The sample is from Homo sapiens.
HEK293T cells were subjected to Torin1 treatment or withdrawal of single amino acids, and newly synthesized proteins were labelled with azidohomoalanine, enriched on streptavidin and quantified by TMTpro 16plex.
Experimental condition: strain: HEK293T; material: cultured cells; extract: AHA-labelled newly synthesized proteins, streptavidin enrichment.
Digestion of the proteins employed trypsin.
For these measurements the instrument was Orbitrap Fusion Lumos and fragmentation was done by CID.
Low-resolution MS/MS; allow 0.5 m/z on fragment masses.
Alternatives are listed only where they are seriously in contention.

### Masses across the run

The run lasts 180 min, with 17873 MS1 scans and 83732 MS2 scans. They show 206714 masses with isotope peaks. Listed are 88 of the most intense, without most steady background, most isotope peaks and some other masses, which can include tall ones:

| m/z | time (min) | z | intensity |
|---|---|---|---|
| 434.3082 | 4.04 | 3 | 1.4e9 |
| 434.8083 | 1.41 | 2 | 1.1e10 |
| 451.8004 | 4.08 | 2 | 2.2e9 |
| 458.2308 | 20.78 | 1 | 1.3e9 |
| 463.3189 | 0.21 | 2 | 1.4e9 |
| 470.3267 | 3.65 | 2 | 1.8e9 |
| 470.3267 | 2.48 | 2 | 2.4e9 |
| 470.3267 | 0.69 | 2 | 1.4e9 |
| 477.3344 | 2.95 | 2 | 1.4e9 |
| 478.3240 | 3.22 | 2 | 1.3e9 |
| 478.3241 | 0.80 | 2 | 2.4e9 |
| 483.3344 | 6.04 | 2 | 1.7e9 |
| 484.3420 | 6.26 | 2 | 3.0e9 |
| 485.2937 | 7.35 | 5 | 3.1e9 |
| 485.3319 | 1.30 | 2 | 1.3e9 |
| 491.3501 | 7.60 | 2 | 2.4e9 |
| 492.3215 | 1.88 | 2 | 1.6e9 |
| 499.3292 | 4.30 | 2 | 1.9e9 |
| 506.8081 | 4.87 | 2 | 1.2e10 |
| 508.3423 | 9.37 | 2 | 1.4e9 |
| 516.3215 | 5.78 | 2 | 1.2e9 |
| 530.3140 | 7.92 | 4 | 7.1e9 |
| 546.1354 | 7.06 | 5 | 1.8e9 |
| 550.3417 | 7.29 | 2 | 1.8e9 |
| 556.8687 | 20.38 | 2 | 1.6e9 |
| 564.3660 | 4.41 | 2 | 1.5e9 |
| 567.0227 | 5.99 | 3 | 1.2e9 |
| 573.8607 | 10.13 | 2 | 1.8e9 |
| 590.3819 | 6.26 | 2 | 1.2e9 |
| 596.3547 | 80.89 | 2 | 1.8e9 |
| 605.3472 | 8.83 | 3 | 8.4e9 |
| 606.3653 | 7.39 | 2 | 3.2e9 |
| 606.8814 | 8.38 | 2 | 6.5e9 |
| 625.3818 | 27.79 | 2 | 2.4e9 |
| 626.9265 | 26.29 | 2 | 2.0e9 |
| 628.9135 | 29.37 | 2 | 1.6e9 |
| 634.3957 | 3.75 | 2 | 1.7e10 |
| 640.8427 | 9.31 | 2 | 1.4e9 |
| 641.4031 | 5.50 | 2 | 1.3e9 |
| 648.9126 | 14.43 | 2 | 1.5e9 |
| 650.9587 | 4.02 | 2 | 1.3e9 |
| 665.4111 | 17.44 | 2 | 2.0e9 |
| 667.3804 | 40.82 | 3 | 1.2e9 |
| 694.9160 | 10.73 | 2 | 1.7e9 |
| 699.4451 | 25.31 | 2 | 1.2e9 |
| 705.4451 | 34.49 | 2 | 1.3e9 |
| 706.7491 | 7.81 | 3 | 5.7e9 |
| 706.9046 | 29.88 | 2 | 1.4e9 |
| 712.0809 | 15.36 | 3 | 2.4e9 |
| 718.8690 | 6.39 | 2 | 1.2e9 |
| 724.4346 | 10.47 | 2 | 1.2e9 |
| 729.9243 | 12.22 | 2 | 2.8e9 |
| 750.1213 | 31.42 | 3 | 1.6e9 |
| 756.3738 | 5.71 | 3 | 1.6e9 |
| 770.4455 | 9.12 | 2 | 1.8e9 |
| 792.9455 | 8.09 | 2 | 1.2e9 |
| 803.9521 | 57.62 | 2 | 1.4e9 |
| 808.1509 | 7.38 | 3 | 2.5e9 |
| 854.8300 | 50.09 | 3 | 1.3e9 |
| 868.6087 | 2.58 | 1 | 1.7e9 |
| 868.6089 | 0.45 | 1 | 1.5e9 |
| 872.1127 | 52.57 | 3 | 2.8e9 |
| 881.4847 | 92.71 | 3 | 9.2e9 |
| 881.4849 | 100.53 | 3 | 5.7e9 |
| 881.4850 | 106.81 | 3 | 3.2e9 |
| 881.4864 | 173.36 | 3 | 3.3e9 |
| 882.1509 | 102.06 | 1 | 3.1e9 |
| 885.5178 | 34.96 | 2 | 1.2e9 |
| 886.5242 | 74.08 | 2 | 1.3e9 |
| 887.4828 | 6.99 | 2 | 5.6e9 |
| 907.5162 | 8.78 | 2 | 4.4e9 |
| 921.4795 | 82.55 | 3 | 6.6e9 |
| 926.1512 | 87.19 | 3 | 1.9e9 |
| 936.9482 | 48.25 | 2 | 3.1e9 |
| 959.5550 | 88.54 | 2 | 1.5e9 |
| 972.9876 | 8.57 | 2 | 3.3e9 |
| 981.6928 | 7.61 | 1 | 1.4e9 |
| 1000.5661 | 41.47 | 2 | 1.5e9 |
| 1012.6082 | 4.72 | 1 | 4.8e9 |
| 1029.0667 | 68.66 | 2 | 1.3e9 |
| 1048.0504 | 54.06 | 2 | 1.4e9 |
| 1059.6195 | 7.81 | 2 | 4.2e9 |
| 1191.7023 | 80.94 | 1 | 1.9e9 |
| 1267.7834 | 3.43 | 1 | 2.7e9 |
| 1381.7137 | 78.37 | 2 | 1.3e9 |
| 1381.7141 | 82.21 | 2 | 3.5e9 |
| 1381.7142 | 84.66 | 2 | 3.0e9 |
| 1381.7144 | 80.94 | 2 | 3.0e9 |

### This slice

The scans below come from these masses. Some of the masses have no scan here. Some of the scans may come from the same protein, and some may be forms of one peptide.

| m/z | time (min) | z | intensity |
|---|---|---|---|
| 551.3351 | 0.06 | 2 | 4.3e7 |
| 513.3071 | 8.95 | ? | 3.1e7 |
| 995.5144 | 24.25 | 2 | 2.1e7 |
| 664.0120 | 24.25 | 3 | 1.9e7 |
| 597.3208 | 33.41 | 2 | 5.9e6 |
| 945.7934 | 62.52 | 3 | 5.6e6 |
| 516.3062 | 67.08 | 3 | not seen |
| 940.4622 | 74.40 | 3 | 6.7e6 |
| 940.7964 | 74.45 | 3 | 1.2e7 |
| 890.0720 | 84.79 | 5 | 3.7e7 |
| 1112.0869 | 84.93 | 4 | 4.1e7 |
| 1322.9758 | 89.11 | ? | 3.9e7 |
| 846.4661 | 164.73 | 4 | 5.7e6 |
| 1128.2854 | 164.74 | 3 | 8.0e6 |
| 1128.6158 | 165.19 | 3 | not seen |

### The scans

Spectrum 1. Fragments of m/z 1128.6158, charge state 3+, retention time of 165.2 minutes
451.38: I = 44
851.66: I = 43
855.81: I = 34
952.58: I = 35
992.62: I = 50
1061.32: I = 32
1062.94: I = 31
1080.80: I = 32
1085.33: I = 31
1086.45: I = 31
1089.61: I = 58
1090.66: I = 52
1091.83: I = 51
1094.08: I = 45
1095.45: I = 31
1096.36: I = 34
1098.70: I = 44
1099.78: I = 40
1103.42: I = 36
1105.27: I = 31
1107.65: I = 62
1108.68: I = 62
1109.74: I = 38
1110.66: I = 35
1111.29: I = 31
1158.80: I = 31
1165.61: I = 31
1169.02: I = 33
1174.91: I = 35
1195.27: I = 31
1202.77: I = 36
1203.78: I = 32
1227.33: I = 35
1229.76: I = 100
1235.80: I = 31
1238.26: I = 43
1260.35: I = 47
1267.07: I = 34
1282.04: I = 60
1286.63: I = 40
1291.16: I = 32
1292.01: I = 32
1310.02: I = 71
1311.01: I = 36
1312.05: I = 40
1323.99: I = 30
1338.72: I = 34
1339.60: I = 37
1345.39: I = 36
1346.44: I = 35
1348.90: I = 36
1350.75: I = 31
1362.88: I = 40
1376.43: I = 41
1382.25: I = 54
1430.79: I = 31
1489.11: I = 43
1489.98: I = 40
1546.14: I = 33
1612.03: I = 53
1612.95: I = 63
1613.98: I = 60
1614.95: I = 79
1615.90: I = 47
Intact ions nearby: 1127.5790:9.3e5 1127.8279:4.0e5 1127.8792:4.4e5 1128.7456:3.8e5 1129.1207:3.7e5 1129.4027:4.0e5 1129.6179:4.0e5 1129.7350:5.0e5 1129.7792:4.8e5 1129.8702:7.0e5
First choice: [TMTpro]-LQADDFLQDYTLLIN[Deamidated]ILHSEDLGK[TMTpro], tentative, 55%; else [TMTpro]-LQADDFLQDYTLLINILHSEDLGK[TMTpro] with an M+1 precursor, doubtful, 30%
Ion assignments (best match):
451.38: I = 44 (y(1))
851.66: I = 43 (none)
855.81: I = 34 (none)
952.58: I = 35 (y(6))
992.62: I = 50 (none)
1061.32: I = 32 (none)
1062.94: I = 31 (none)
1080.80: I = 32 (none)
1085.33: I = 31 (none)
1086.45: I = 31 (none)
1089.61: I = 58 (y(7))
1090.66: I = 52 (none)
1091.83: I = 51 (none)
1094.08: I = 45 (none)
1095.45: I = 31 (none)
1096.36: I = 34 (none)
1098.70: I = 44 (none)
1099.78: I = 40 (none)
1103.42: I = 36 (none)
1105.27: I = 31 (none)
1107.65: I = 62 (b(7))
1108.68: I = 62 (none)
1109.74: I = 38 (none)
1110.66: I = 35 (none)
1111.29: I = 31 (none)
1158.80: I = 31 (none)
1165.61: I = 31 (none)
1169.02: I = 33 (none)
1174.91: I = 35 (none)
1195.27: I = 31 (none)
1202.77: I = 36 (y(8))
1203.78: I = 32 (y(8) isotope)
1227.33: I = 35 (none)
1229.76: I = 100 (none)
1235.80: I = 31 (b(8))
1238.26: I = 43 (none)
1260.35: I = 47 (b(19) 2+)
1267.07: I = 34 (none)
1282.04: I = 60 (none)
1286.63: I = 40 (none)
1291.16: I = 32 (none)
1292.01: I = 32 (none)
1310.02: I = 71 (none)
1311.01: I = 36 (none)
1312.05: I = 40 (none)
1323.99: I = 30 (none)
1338.72: I = 34 (none)
1339.60: I = 37 (none)
1345.39: I = 36 (none)
1346.44: I = 35 (none)
1348.90: I = 36 (none)
1350.75: I = 31 (b(9))
1362.88: I = 40 (none)
1376.43: I = 41 (none)
1382.25: I = 54 (b(21) 2+)
1430.79: I = 31 (y(10))
1489.11: I = 43 (none)
1489.98: I = 40 (none)
1546.14: I = 33 (none)
1612.03: I = 53 (none)
1612.95: I = 63 (none)
1613.98: I = 60 (none)
1614.95: I = 79 (b(11))
1615.90: I = 47 (b(11) isotope)

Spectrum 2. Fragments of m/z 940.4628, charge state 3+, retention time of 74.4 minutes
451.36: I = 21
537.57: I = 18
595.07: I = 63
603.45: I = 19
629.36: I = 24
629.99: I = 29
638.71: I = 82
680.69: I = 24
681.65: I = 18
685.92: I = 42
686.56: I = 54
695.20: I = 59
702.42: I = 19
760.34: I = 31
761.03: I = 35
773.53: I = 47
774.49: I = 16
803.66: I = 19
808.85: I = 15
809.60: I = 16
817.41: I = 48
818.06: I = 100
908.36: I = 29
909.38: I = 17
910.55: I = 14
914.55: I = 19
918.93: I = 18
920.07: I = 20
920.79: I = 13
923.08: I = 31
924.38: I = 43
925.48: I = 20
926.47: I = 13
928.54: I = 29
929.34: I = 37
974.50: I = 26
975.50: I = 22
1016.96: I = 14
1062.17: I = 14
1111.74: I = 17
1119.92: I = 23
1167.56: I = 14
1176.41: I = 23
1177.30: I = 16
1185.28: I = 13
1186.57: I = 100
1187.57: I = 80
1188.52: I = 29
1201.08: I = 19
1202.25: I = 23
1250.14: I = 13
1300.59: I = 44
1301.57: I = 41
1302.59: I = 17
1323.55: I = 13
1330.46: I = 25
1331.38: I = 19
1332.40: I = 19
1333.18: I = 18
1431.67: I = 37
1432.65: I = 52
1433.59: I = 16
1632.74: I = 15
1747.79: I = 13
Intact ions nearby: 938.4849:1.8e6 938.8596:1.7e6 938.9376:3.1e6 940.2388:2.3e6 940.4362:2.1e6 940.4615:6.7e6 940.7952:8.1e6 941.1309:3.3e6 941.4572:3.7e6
First choice: [TMTpro]-ANIVAYHDSIMNPDYNVEFFR, confident, 99%
Ion assignments:
451.36: I = 21 (y(3)-H2O)
537.57: I = 18 (b(7) 2+)
595.07: I = 63 (b(8) 2+)
603.45: I = 19 (b(3))
629.36: I = 24 (none)
629.99: I = 29 (none)
638.71: I = 82 (b(9) 2+)
680.69: I = 24 (none)
681.65: I = 18 (none)
685.92: I = 42 (b(10)-H2O 2+)
686.56: I = 54 (none)
695.20: I = 59 (b(10) 2+)
702.42: I = 19 (b(4))
760.34: I = 31 (b(11) 2+)
761.03: I = 35 (none)
773.53: I = 47 (b(5))
774.49: I = 16 (b(5) isotope)
803.66: I = 19 (none)
808.85: I = 15 (none)
809.60: I = 16 (none)
817.41: I = 48 (b(12) 2+)
818.06: I = 100 (none)
908.36: I = 29 (none)
909.38: I = 17 (none)
910.55: I = 14 (none)
914.55: I = 19 (b(14)-H2O 2+)
918.93: I = 18 (none)
920.07: I = 20 (none)
920.79: I = 13 (none)
923.08: I = 31 (none)
924.38: I = 43 (none)
925.48: I = 20 (none)
926.47: I = 13 (none)
928.54: I = 29 (none)
929.34: I = 37 (none)
974.50: I = 26 (y(7))
975.50: I = 22 (none)
1016.96: I = 14 (none)
1062.17: I = 14 (b(16) 2+)
1111.74: I = 17 (b(17) 2+)
1119.92: I = 23 (none)
1167.56: I = 14 (b(18)-NH3 2+ or b(18)-H2O 2+)
1176.41: I = 23 (b(18) 2+)
1177.30: I = 16 (none)
1185.28: I = 13 (none)
1186.57: I = 100 (y(9))
1187.57: I = 80 (y(9) isotope)
1188.52: I = 29 (none)
1201.08: I = 19 (none)
1202.25: I = 23 (none)
1250.14: I = 13 (none)
1300.59: I = 44 (y(10))
1301.57: I = 41 (y(10) isotope)
1302.59: I = 17 (none)
1323.55: I = 13 (b(20) 2+)
1330.46: I = 25 (none)
1331.38: I = 19 (none)
1332.40: I = 19 (none)
1333.18: I = 18 (none)
1431.67: I = 37 (y(11))
1432.65: I = 52 (none)
1433.59: I = 16 (none)
1632.74: I = 15 (none)
1747.79: I = 13 (none)

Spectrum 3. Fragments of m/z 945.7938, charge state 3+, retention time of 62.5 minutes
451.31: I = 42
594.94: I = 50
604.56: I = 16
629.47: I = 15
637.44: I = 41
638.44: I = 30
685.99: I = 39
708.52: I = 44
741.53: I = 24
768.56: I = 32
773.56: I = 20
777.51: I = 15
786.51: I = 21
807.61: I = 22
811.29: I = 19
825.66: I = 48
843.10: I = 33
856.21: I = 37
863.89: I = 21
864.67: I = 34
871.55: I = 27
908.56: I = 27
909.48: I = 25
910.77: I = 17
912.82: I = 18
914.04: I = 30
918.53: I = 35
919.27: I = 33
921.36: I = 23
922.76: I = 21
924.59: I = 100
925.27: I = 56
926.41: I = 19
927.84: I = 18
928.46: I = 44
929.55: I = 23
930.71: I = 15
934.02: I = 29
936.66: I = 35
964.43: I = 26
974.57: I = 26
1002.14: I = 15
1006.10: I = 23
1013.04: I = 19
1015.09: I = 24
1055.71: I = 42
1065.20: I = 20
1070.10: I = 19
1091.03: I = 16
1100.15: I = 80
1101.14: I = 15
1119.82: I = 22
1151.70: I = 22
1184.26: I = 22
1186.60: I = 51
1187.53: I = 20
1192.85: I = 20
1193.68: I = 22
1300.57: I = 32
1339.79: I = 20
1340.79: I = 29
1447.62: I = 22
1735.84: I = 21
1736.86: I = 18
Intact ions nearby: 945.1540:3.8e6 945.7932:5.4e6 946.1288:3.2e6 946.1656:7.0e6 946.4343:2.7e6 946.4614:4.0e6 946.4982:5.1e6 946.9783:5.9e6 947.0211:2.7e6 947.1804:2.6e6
Against scan 2, this peptide measures about 15.99 Da heavier. The peaks in common include scan 2's b(5), b(8) 2+, y(7), y(9) and y(10). Shifted by that mass, divided by the ion's charge: scan 2's b(11) 2+ to 768.56, b(12) 2+ to 825.66, b(16) 2+ to 1070.10, b(17) 2+ to 1119.82, b(18) 2+ to 1184.26.
First choice: [TMTpro]-ANIVAYHDSIM[Oxidation]NPDYNVEFFR, confident, 99%
Ion assignments:
451.31: I = 42 (y(3)-H2O)
594.94: I = 50 (b(8) 2+)
604.56: I = 16 (none)
629.47: I = 15 (none)
637.44: I = 41 (none)
638.44: I = 30 (none)
685.99: I = 39 (b(10)-H2O 2+)
708.52: I = 44 (none)
741.53: I = 24 (none)
768.56: I = 32 (b(11) 2+)
773.56: I = 20 (b(5))
777.51: I = 15 (none)
786.51: I = 21 (none)
807.61: I = 22 (none)
811.29: I = 19 (y(6))
825.66: I = 48 (b(12) 2+)
843.10: I = 33 (none)
856.21: I = 37 (none)
863.89: I = 21 (none)
864.67: I = 34 (none)
871.55: I = 27 (none)
908.56: I = 27 (a(6))
909.48: I = 25 (none)
910.77: I = 17 (none)
912.82: I = 18 (none)
914.04: I = 30 (none)
918.53: I = 35 (b(6)-H2O)
919.27: I = 33 (none)
921.36: I = 23 (none)
922.76: I = 21 (b(14)-H2O 2+)
924.59: I = 100 (none)
925.27: I = 56 (none)
926.41: I = 19 (none)
927.84: I = 18 (none)
928.46: I = 44 (none)
929.55: I = 23 (none)
930.71: I = 15 (none)
934.02: I = 29 (none)
936.66: I = 35 (b(6))
964.43: I = 26 (none)
974.57: I = 26 (y(7))
1002.14: I = 15 (none)
1006.10: I = 23 (none)
1013.04: I = 19 (b(15) 2+)
1015.09: I = 24 (none)
1055.71: I = 42 (b(7)-H2O)
1065.20: I = 20 (none)
1070.10: I = 19 (b(16) 2+)
1091.03: I = 16 (none)
1100.15: I = 80 (none)
1101.14: I = 15 (none)
1119.82: I = 22 (b(17) 2+)
1151.70: I = 22 (none)
1184.26: I = 22 (b(18) 2+)
1186.60: I = 51 (y(9))
1187.53: I = 20 (y(9) isotope)
1192.85: I = 20 (none)
1193.68: I = 22 (none)
1300.57: I = 32 (y(10))
1339.79: I = 20 (none)
1340.79: I = 29 (none)
1447.62: I = 22 (y(11))
1735.84: I = 21 (none)
1736.86: I = 18 (none)

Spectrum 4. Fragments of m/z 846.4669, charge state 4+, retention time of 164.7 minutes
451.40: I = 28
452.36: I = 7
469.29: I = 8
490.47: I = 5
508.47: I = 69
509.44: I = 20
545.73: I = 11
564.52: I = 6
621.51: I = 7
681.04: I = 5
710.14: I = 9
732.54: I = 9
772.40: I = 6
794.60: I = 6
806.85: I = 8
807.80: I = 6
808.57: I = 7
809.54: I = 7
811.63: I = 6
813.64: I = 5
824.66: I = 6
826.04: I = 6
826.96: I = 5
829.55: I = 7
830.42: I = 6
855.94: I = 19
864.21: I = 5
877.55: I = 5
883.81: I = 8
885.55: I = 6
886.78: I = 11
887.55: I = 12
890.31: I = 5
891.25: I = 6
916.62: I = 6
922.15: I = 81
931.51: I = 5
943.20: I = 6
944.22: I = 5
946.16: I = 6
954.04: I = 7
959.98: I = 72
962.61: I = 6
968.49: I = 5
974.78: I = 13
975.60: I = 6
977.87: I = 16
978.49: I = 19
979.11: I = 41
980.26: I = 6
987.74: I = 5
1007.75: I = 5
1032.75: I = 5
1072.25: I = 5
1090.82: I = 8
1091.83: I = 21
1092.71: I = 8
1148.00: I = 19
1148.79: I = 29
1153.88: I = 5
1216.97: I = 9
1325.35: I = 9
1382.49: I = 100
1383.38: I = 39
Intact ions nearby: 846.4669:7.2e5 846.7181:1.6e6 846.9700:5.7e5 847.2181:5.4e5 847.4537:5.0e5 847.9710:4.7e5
First choice: [TMTpro]-LQADDFLQDYTLLINILHSEDLGK[TMTpro], fairly confident, 90%
Ion assignments:
451.40: I = 28 (y(1))
452.36: I = 7 (y(1) isotope)
469.29: I = 8 (none)
490.47: I = 5 (y(2)-H2O)
508.47: I = 69 (y(2))
509.44: I = 20 (y(2) isotope)
545.73: I = 11 (none)
564.52: I = 6 (none)
621.51: I = 7 (y(3))
681.04: I = 5 (none)
710.14: I = 9 (none)
732.54: I = 9 (b(4))
772.40: I = 6 (none)
794.60: I = 6 (none)
806.85: I = 8 (none)
807.80: I = 6 (none)
808.57: I = 7 (none)
809.54: I = 7 (none)
811.63: I = 6 (none)
813.64: I = 5 (none)
824.66: I = 6 (none)
826.04: I = 6 (none)
826.96: I = 5 (none)
829.55: I = 7 (b(5)-H2O)
830.42: I = 6 (none)
855.94: I = 19 (none)
864.21: I = 5 (none)
877.55: I = 5 (none)
883.81: I = 8 (none)
885.55: I = 6 (none)
886.78: I = 11 (none)
887.55: I = 12 (none)
890.31: I = 5 (none)
891.25: I = 6 (none)
916.62: I = 6 (none)
922.15: I = 81 (none)
931.51: I = 5 (none)
943.20: I = 6 (none)
944.22: I = 5 (none)
946.16: I = 6 (none)
954.04: I = 7 (none)
959.98: I = 72 (none)
962.61: I = 6 (none)
968.49: I = 5 (none)
974.78: I = 13 (none)
975.60: I = 6 (none)
977.87: I = 16 (b(14) 2+)
978.49: I = 19 (none)
979.11: I = 41 (none)
980.26: I = 6 (none)
987.74: I = 5 (none)
1007.75: I = 5 (none)
1032.75: I = 5 (none)
1072.25: I = 5 (none)
1090.82: I = 8 (none)
1091.83: I = 21 (none)
1092.71: I = 8 (none)
1148.00: I = 19 (b(17) 2+)
1148.79: I = 29 (none)
1153.88: I = 5 (none)
1216.97: I = 9 (none)
1325.35: I = 9 (none)
1382.49: I = 100 (none)
1383.38: I = 39 (none)

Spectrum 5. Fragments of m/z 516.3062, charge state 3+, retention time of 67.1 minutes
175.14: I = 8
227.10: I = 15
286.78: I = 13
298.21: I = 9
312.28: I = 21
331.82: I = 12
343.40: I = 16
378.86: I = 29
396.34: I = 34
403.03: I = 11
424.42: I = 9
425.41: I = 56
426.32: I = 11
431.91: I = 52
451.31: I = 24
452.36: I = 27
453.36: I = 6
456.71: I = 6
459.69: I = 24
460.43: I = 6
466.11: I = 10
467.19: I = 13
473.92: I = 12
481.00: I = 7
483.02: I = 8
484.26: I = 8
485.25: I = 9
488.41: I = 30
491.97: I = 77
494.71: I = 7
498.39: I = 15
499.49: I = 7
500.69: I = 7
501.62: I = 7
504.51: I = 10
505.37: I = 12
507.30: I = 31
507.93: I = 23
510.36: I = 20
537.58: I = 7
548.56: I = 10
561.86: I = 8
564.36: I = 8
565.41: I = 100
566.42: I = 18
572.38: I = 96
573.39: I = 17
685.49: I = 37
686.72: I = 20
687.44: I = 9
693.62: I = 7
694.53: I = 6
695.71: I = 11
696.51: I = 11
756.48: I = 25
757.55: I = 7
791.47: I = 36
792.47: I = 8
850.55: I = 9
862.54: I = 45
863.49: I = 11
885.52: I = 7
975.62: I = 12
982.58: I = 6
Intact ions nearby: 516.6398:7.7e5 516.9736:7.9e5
First choice: [TMTpro]-FLPEALFLHR, confident, 99%
Ion assignments:
175.14: I = 8 (y(1))
227.10: I = 15 (none)
286.78: I = 13 (y(4) 2+)
298.21: I = 9 (none)
312.28: I = 21 (y(2))
331.82: I = 12 (none)
343.40: I = 16 (y(5) 2+)
378.86: I = 29 (y(6) 2+)
396.34: I = 34 (b(4) 2+)
403.03: I = 11 (none)
424.42: I = 9 (a(1))
425.41: I = 56 (y(3))
426.32: I = 11 (y(3) isotope)
431.91: I = 52 (b(5) 2+)
451.31: I = 24 (none)
452.36: I = 27 (b(1))
453.36: I = 6 (b(1) isotope)
456.71: I = 6 (none)
459.69: I = 24 (none)
460.43: I = 6 (none)
466.11: I = 10 (none)
467.19: I = 13 (none)
473.92: I = 12 (none)
481.00: I = 7 (none)
483.02: I = 8 (none)
484.26: I = 8 (none)
485.25: I = 9 (none)
488.41: I = 30 (b(6) 2+)
491.97: I = 77 (y(8) 2+)
494.71: I = 7 (none)
498.39: I = 15 (none)
499.49: I = 7 (none)
500.69: I = 7 (none)
501.62: I = 7 (none)
504.51: I = 10 (none)
505.37: I = 12 (none)
507.30: I = 31 (none)
507.93: I = 23 (none)
510.36: I = 20 (p-H2O 3+)
537.58: I = 7 (none)
548.56: I = 10 (y(9) 2+)
561.86: I = 8 (b(7) 2+)
564.36: I = 8 (none)
565.41: I = 100 (b(2))
566.42: I = 18 (b(2) isotope)
572.38: I = 96 (y(4))
573.39: I = 17 (y(4) isotope)
685.49: I = 37 (y(5))
686.72: I = 20 (none)
687.44: I = 9 (none)
693.62: I = 7 (none)
694.53: I = 6 (none)
695.71: I = 11 (none)
696.51: I = 11 (none)
756.48: I = 25 (y(6))
757.55: I = 7 (y(6) isotope)
791.47: I = 36 (b(4))
792.47: I = 8 (b(4) isotope)
850.55: I = 9 (none)
862.54: I = 45 (b(5))
863.49: I = 11 (b(5) isotope)
885.52: I = 7 (y(7))
975.62: I = 12 (b(6))
982.58: I = 6 (y(8))

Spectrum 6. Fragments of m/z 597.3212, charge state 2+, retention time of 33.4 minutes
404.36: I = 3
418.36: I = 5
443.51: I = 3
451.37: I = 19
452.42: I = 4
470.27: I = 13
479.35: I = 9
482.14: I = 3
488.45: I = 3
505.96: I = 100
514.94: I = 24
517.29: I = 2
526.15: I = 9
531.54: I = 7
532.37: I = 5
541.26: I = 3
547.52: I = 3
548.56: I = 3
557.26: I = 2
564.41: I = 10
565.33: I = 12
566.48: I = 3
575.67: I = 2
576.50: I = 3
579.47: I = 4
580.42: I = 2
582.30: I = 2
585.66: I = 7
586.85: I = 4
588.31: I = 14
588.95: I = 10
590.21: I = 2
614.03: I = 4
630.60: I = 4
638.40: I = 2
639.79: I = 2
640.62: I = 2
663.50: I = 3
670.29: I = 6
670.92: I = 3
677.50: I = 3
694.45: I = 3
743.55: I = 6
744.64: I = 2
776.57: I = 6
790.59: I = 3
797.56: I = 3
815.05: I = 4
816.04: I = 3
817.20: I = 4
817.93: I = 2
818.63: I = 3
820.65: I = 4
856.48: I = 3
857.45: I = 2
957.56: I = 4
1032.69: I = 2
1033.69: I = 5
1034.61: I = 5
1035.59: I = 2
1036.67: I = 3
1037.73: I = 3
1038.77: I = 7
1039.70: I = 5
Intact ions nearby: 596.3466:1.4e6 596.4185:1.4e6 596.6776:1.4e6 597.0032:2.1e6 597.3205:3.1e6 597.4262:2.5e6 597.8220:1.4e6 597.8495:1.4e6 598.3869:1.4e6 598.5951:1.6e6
First choice: unassigned

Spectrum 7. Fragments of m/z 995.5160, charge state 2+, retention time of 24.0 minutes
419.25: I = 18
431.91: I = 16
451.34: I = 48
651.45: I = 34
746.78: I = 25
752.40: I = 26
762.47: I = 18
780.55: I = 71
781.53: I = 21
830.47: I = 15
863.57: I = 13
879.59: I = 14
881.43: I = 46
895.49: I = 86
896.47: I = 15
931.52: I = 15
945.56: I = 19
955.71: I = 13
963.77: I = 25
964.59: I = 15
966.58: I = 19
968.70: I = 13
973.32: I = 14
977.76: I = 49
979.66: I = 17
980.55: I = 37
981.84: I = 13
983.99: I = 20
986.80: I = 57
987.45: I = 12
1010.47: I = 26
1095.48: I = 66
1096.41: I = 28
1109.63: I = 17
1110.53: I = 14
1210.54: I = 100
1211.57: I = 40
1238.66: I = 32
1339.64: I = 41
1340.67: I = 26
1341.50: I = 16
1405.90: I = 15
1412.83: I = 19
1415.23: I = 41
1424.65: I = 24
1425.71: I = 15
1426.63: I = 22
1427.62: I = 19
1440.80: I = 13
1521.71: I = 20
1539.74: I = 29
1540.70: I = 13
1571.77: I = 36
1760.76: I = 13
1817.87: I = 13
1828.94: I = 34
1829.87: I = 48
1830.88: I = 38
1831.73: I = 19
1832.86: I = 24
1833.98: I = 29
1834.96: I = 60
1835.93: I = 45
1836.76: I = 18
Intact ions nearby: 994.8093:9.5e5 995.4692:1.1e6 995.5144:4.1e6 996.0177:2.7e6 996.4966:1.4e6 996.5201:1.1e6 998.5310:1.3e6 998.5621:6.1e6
First choice: [TMTpro]-NFGEEVDDESLK[TMTpro], confident, 99%
Ion assignments:
419.25: I = 18 (b(1))
431.91: I = 16 (none)
451.34: I = 48 (y(1))
651.45: I = 34 (y(3))
746.78: I = 25 (none)
752.40: I = 26 (b(4))
762.47: I = 18 (y(4)-H2O)
780.55: I = 71 (y(4))
781.53: I = 21 (y(4) isotope)
830.47: I = 15 (none)
863.57: I = 13 (b(5)-H2O)
879.59: I = 14 (none)
881.43: I = 46 (b(5))
895.49: I = 86 (y(5))
896.47: I = 15 (y(5) isotope)
931.52: I = 15 (none)
945.56: I = 19 (none)
955.71: I = 13 (none)
963.77: I = 25 (none)
964.59: I = 15 (none)
966.58: I = 19 (none)
968.70: I = 13 (none)
973.32: I = 14 (none)
977.76: I = 49 (none)
979.66: I = 17 (none)
980.55: I = 37 (b(6))
981.84: I = 13 (none)
983.99: I = 20 (none)
986.80: I = 57 (p-H2O 2+)
987.45: I = 12 (none)
1010.47: I = 26 (y(6))
1095.48: I = 66 (b(7))
1096.41: I = 28 (b(7) isotope)
1109.63: I = 17 (y(7))
1110.53: I = 14 (y(7) isotope)
1210.54: I = 100 (b(8))
1211.57: I = 40 (b(8) isotope)
1238.66: I = 32 (y(8))
1339.64: I = 41 (b(9))
1340.67: I = 26 (b(9) isotope)
1341.50: I = 16 (none)
1405.90: I = 15 (none)
1412.83: I = 19 (none)
1415.23: I = 41 (none)
1424.65: I = 24 (y(10))
1425.71: I = 15 (y(10) isotope)
1426.63: I = 22 (b(10))
1427.62: I = 19 (b(10) isotope)
1440.80: I = 13 (none)
1521.71: I = 20 (b(11)-H2O)
1539.74: I = 29 (b(11))
1540.70: I = 13 (b(11) isotope)
1571.77: I = 36 (y(11))
1760.76: I = 13 (none)
1817.87: I = 13 (none)
1828.94: I = 34 (none)
1829.87: I = 48 (none)
1830.88: I = 38 (none)
1831.73: I = 19 (none)
1832.86: I = 24 (none)
1833.98: I = 29 (none)
1834.96: I = 60 (none)
1835.93: I = 45 (none)
1836.76: I = 18 (none)

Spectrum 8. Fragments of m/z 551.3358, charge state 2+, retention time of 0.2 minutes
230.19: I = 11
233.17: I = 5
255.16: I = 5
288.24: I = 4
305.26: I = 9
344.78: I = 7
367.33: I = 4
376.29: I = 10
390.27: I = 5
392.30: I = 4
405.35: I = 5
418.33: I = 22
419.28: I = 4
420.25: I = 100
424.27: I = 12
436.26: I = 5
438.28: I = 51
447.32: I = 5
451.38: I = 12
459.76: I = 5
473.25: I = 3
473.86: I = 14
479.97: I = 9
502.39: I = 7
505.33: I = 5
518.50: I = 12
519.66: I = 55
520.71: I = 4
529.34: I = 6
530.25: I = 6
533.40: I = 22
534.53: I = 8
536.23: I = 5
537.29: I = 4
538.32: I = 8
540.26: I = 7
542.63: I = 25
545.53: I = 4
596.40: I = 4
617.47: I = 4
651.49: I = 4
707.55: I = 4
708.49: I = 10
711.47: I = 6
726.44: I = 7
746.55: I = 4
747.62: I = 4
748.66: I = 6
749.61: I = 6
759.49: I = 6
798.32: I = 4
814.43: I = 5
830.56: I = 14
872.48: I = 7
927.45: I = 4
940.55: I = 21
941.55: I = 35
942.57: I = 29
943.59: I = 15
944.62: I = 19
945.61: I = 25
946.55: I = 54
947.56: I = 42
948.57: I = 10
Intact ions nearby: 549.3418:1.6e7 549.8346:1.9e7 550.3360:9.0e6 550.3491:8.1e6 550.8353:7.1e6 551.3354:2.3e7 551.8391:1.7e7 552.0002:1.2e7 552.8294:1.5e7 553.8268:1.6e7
First choice: [TMTpro]-AAVAAAAPR, fairly confident, 90%
Ion assignments:
230.19: I = 11 (none)
233.17: I = 5 (none)
255.16: I = 5 (y(2)-NH3)
288.24: I = 4 (none)
305.26: I = 9 (none)
344.78: I = 7 (none)
367.33: I = 4 (none)
376.29: I = 10 (b(1))
390.27: I = 5 (none)
392.30: I = 4 (none)
405.35: I = 5 (none)
418.33: I = 22 (none)
419.28: I = 4 (none)
420.25: I = 100 (none)
424.27: I = 12 (none)
436.26: I = 5 (none)
438.28: I = 51 (none)
447.32: I = 5 (b(2))
451.38: I = 12 (none)
459.76: I = 5 (none)
473.25: I = 3 (none)
473.86: I = 14 (none)
479.97: I = 9 (none)
502.39: I = 7 (none)
505.33: I = 5 (none)
518.50: I = 12 (a(3))
519.66: I = 55 (none)
520.71: I = 4 (none)
529.34: I = 6 (none)
530.25: I = 6 (none)
533.40: I = 22 (none)
534.53: I = 8 (none)
536.23: I = 5 (none)
537.29: I = 4 (none)
538.32: I = 8 (none)
540.26: I = 7 (none)
542.63: I = 25 (p-H2O 2+)
545.53: I = 4 (none)
596.40: I = 4 (none)
617.47: I = 4 (b(4))
651.49: I = 4 (none)
707.55: I = 4 (none)
708.49: I = 10 (none)
711.47: I = 6 (none)
726.44: I = 7 (y(8))
746.55: I = 4 (none)
747.62: I = 4 (none)
748.66: I = 6 (none)
749.61: I = 6 (none)
759.49: I = 6 (b(6))
798.32: I = 4 (none)
814.43: I = 5 (none)
830.56: I = 14 (b(7))
872.48: I = 7 (none)
927.45: I = 4 (b(8))
940.55: I = 21 (none)
941.55: I = 35 (none)
942.57: I = 29 (none)
943.59: I = 15 (none)
944.62: I = 19 (none)
945.61: I = 25 (none)
946.55: I = 54 (none)
947.56: I = 42 (none)
948.57: I = 10 (none)

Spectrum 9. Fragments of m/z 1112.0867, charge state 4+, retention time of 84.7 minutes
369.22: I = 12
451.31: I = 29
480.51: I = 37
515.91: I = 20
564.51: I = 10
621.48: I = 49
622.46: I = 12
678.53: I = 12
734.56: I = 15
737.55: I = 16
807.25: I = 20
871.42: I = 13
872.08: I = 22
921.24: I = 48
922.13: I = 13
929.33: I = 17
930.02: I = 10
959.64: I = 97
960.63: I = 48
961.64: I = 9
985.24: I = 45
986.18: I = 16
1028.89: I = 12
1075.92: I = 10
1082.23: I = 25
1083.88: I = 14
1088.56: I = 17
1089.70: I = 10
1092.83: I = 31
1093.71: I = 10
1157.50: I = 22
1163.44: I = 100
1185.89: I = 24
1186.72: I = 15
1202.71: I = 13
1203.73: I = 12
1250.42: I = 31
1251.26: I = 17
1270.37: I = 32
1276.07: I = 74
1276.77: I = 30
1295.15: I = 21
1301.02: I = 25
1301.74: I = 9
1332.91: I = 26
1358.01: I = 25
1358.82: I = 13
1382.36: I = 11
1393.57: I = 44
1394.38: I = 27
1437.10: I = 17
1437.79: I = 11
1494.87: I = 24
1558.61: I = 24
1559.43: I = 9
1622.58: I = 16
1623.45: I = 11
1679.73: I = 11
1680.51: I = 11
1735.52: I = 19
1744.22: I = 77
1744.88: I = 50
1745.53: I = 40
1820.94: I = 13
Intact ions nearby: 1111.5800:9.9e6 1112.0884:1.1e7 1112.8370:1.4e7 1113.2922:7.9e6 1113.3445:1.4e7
First choice: [TMTpro]-K[TMTpro]PPVPLDWAEVQSQGEETNASDQQNEPQLGLK[TMTpro], confident, 99%
Ion assignments:
369.22: I = 12 (b(1) 2+)
451.31: I = 29 (y(1))
480.51: I = 37 (y(6) 2+)
515.91: I = 20 (b(4) 2+)
564.51: I = 10 (y(2))
621.48: I = 49 (y(3))
622.46: I = 12 (y(3) isotope)
678.53: I = 12 (b(7) 2+)
734.56: I = 15 (y(4))
737.55: I = 16 (b(1))
807.25: I = 20 (b(9) 2+)
871.42: I = 13 (b(10) 2+)
872.08: I = 22 (none)
921.24: I = 48 (b(11) 2+)
922.13: I = 13 (none)
929.33: I = 17 (none)
930.02: I = 10 (none)
959.64: I = 97 (y(6))
960.63: I = 48 (y(6) isotope)
961.64: I = 9 (none)
985.24: I = 45 (b(12) 2+)
986.18: I = 16 (none)
1028.89: I = 12 (b(13) 2+)
1075.92: I = 10 (none)
1082.23: I = 25 (none)
1083.88: I = 14 (none)
1088.56: I = 17 (y(7))
1089.70: I = 10 (y(7) isotope)
1092.83: I = 31 (b(14) 2+)
1093.71: I = 10 (none)
1157.50: I = 22 (none)
1163.44: I = 100 (none)
1185.89: I = 24 (b(16) 2+)
1186.72: I = 15 (none)
1202.71: I = 13 (y(8))
1203.73: I = 12 (y(8) isotope)
1250.42: I = 31 (b(17) 2+)
1251.26: I = 17 (none)
1270.37: I = 32 (none)
1276.07: I = 74 (none)
1276.77: I = 30 (none)
1295.15: I = 21 (none)
1301.02: I = 25 (b(18) 2+)
1301.74: I = 9 (none)
1332.91: I = 26 (none)
1358.01: I = 25 (b(19) 2+)
1358.82: I = 13 (none)
1382.36: I = 11 (none)
1393.57: I = 44 (b(20) 2+)
1394.38: I = 27 (none)
1437.10: I = 17 (b(21) 2+)
1437.79: I = 11 (none)
1494.87: I = 24 (none)
1558.61: I = 24 (b(23) 2+)
1559.43: I = 9 (none)
1622.58: I = 16 (b(24) 2+)
1623.45: I = 11 (none)
1679.73: I = 11 (b(25) 2+)
1680.51: I = 11 (none)
1735.52: I = 19 (none)
1744.22: I = 77 (b(26) 2+)
1744.88: I = 50 (none)
1745.53: I = 40 (none)
1820.94: I = 13 (none)

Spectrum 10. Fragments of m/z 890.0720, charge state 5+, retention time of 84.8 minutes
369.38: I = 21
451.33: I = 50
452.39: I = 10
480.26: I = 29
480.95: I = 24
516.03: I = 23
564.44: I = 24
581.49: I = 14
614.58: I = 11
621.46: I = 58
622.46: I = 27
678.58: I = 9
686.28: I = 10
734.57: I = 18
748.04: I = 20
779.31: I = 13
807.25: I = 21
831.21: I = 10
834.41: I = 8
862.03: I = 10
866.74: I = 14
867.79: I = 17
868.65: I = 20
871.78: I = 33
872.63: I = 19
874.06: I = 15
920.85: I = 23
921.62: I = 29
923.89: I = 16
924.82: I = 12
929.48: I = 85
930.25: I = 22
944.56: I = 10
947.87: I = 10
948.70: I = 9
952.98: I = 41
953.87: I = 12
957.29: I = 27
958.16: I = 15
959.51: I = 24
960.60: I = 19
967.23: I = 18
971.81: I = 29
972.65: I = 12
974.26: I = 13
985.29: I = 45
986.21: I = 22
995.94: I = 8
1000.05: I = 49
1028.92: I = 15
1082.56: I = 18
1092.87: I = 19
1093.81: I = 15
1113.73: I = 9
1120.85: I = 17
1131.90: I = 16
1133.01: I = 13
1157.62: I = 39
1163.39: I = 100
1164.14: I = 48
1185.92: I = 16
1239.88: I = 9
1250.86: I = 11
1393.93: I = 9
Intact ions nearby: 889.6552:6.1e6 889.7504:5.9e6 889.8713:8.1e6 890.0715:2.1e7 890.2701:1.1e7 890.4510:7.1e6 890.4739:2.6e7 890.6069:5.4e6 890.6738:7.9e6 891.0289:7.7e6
First choice: [TMTpro]-K[TMTpro]PPVPLDWAEVQSQGEETN[Deamidated]ASDQQNEPQLGLK[TMTpro], doubtful, 20%; else [TMTpro]-K[TMTpro]PPVPLDWAEVQSQ[Deamidated]GEETNASDQQNEPQLGLK[TMTpro], doubtful, 10%; else [TMTpro]-K[TMTpro]PPVPLDWAEVQ[Deamidated]SQGEETNASDQQNEPQLGLK[TMTpro], doubtful, 10%; else [TMTpro]-K[TMTpro]PPVPLDWAEVQSQGEETNASDQQNEPQLGLK[TMTpro] with an M+1 precursor, doubtful, 10%
Ion assignments (best match):
369.38: I = 21 (b(1) 2+)
451.33: I = 50 (y(1))
452.39: I = 10 (y(1) isotope)
480.26: I = 29 (none)
480.95: I = 24 (none)
516.03: I = 23 (b(4) 2+)
564.44: I = 24 (y(2))
581.49: I = 14 (none)
614.58: I = 11 (none)
621.46: I = 58 (y(3))
622.46: I = 27 (y(3) isotope)
678.58: I = 9 (b(7) 2+)
686.28: I = 10 (none)
734.57: I = 18 (y(4))
748.04: I = 20 (none)
779.31: I = 13 (none)
807.25: I = 21 (b(9) 2+)
831.21: I = 10 (y(12) 2+)
834.41: I = 8 (b(2))
862.03: I = 10 (none)
866.74: I = 14 (y(13) 2+)
867.79: I = 17 (none)
868.65: I = 20 (none)
871.78: I = 33 (b(10) 2+)
872.63: I = 19 (none)
874.06: I = 15 (none)
920.85: I = 23 (none)
921.62: I = 29 (none)
923.89: I = 16 (none)
924.82: I = 12 (none)
929.48: I = 85 (none)
930.25: I = 22 (none)
944.56: I = 10 (none)
947.87: I = 10 (none)
948.70: I = 9 (none)
952.98: I = 41 (none)
953.87: I = 12 (none)
957.29: I = 27 (none)
958.16: I = 15 (none)
959.51: I = 24 (y(6))
960.60: I = 19 (y(6) isotope)
967.23: I = 18 (none)
971.81: I = 29 (none)
972.65: I = 12 (none)
974.26: I = 13 (none)
985.29: I = 45 (b(12) 2+)
986.21: I = 22 (none)
995.94: I = 8 (none)
1000.05: I = 49 (none)
1028.92: I = 15 (b(13) 2+)
1082.56: I = 18 (none)
1092.87: I = 19 (b(14) 2+)
1093.81: I = 15 (none)
1113.73: I = 9 (none)
1120.85: I = 17 (none)
1131.90: I = 16 (none)
1133.01: I = 13 (none)
1157.62: I = 39 (none)
1163.39: I = 100 (none)
1164.14: I = 48 (none)
1185.92: I = 16 (b(16) 2+)
1239.88: I = 9 (y(20) 2+)
1250.86: I = 11 (none)
1393.93: I = 9 (b(20) 2+)

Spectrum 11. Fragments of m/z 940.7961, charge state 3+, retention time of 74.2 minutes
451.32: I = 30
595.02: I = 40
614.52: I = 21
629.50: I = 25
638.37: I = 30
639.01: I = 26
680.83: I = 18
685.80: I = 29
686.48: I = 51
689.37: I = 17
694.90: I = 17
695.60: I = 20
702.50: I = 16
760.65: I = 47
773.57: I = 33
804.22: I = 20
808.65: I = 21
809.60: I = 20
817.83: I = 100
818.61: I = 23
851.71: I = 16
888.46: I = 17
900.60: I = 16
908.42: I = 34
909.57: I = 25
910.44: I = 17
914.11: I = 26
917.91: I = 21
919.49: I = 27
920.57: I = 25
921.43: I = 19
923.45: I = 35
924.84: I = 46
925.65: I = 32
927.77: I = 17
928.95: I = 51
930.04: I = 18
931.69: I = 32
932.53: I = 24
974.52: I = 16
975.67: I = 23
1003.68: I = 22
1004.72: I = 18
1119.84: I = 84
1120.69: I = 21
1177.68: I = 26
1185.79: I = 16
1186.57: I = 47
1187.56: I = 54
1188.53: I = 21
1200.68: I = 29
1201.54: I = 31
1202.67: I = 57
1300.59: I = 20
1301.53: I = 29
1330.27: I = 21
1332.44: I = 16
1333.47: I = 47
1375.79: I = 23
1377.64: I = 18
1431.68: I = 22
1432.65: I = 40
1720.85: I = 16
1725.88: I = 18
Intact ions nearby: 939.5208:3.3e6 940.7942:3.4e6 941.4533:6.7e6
First choice: [TMTpro]-ANIVAYHDSIMNPDYNVEFFR with an M+1 precursor, leaning, 75%; else [TMTpro]-ANIVAYHDSIMNPDYN[Deamidated]VEFFR, doubtful, 10%
Ion assignments (best match):
451.32: I = 30 (y(3)-H2O)
595.02: I = 40 (b(8) 2+)
614.52: I = 21 (none)
629.50: I = 25 (none)
638.37: I = 30 (b(9) 2+)
639.01: I = 26 (none)
680.83: I = 18 (none)
685.80: I = 29 (none)
686.48: I = 51 (none)
689.37: I = 17 (none)
694.90: I = 17 (b(10) 2+)
695.60: I = 20 (none)
702.50: I = 16 (b(4))
760.65: I = 47 (b(11) 2+)
773.57: I = 33 (b(5))
804.22: I = 20 (none)
808.65: I = 21 (b(12)-H2O 2+)
809.60: I = 20 (none)
817.83: I = 100 (b(12) 2+)
818.61: I = 23 (none)
851.71: I = 16 (none)
888.46: I = 17 (none)
900.60: I = 16 (none)
908.42: I = 34 (none)
909.57: I = 25 (none)
910.44: I = 17 (none)
914.11: I = 26 (none)
917.91: I = 21 (none)
919.49: I = 27 (b(6)-NH3)
920.57: I = 25 (none)
921.43: I = 19 (none)
923.45: I = 35 (b(14) 2+)
924.84: I = 46 (none)
925.65: I = 32 (none)
927.77: I = 17 (none)
928.95: I = 51 (none)
930.04: I = 18 (none)
931.69: I = 32 (none)
932.53: I = 24 (none)
974.52: I = 16 (y(7))
975.67: I = 23 (none)
1003.68: I = 22 (none)
1004.72: I = 18 (none)
1119.84: I = 84 (none)
1120.69: I = 21 (none)
1177.68: I = 26 (none)
1185.79: I = 16 (none)
1186.57: I = 47 (y(9))
1187.56: I = 54 (none)
1188.53: I = 21 (none)
1200.68: I = 29 (none)
1201.54: I = 31 (none)
1202.67: I = 57 (none)
1300.59: I = 20 (y(10))
1301.53: I = 29 (none)
1330.27: I = 21 (none)
1332.44: I = 16 (none)
1333.47: I = 47 (none)
1375.79: I = 23 (none)
1377.64: I = 18 (none)
1431.68: I = 22 (y(11))
1432.65: I = 40 (none)
1720.85: I = 16 (none)
1725.88: I = 18 (none)

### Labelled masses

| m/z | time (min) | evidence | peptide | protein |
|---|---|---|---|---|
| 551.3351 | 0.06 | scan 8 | [TMTpro]-AAVAAAAPR | PABPC4 |
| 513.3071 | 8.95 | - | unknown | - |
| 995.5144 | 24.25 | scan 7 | [TMTpro]-NFGEEVDDESLK[TMTpro] | PABPC4 |
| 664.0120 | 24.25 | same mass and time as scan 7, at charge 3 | [TMTpro]-NFGEEVDDESLK[TMTpro] | PABPC4 |
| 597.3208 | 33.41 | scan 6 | unknown | - |
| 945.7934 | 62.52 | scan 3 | [TMTpro]-ANIVAYHDSIM[Oxidation]NPDYNVEFFR | UBA2 |
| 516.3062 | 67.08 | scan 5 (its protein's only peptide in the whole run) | [TMTpro]-FLPEALFLHR | ALG3 (rests on one peptide) |
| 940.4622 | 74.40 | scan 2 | [TMTpro]-ANIVAYHDSIMNPDYNVEFFR | UBA2 |
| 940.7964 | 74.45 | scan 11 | [TMTpro]-ANIVAYHDSIMNPDYNVEFFR with an M+1 precursor (uncertain) | UBA2 |
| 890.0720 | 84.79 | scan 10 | [TMTpro]-K[TMTpro]PPVPLDWAEVQSQGEETN[Deamidated]ASDQQNEPQLGLK[TMTpro] (only a guess) | UBA2, if the peptide is right |
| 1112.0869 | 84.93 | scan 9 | [TMTpro]-K[TMTpro]PPVPLDWAEVQSQGEETNASDQQNEPQLGLK[TMTpro] | UBA2 |
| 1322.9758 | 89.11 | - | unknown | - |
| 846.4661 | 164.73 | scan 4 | [TMTpro]-LQADDFLQDYTLLINILHSEDLGK[TMTpro] | UBA2 |
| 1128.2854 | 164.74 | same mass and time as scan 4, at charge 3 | [TMTpro]-LQADDFLQDYTLLINILHSEDLGK[TMTpro] | UBA2 |
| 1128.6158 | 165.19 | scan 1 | [TMTpro]-LQADDFLQDYTLLIN[Deamidated]ILHSEDLGK[TMTpro] (uncertain) | UBA2 |

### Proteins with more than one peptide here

- Scans 1, 2, 3, 4, 9 and 11: 3 peptides of SUMO-activating enzyme subunit 2 (UBA2, Q9UBT2). These scans cover residues 87-107, 277-308 and 517-540 of its 640 residues. Scan 10 may belong here too.
- Scans 7 and 8: 2 peptides of Polyadenylate-binding protein 4 (PABPC4, Q13310). These scans cover residues 197-208 and 510-518 of its 644 residues.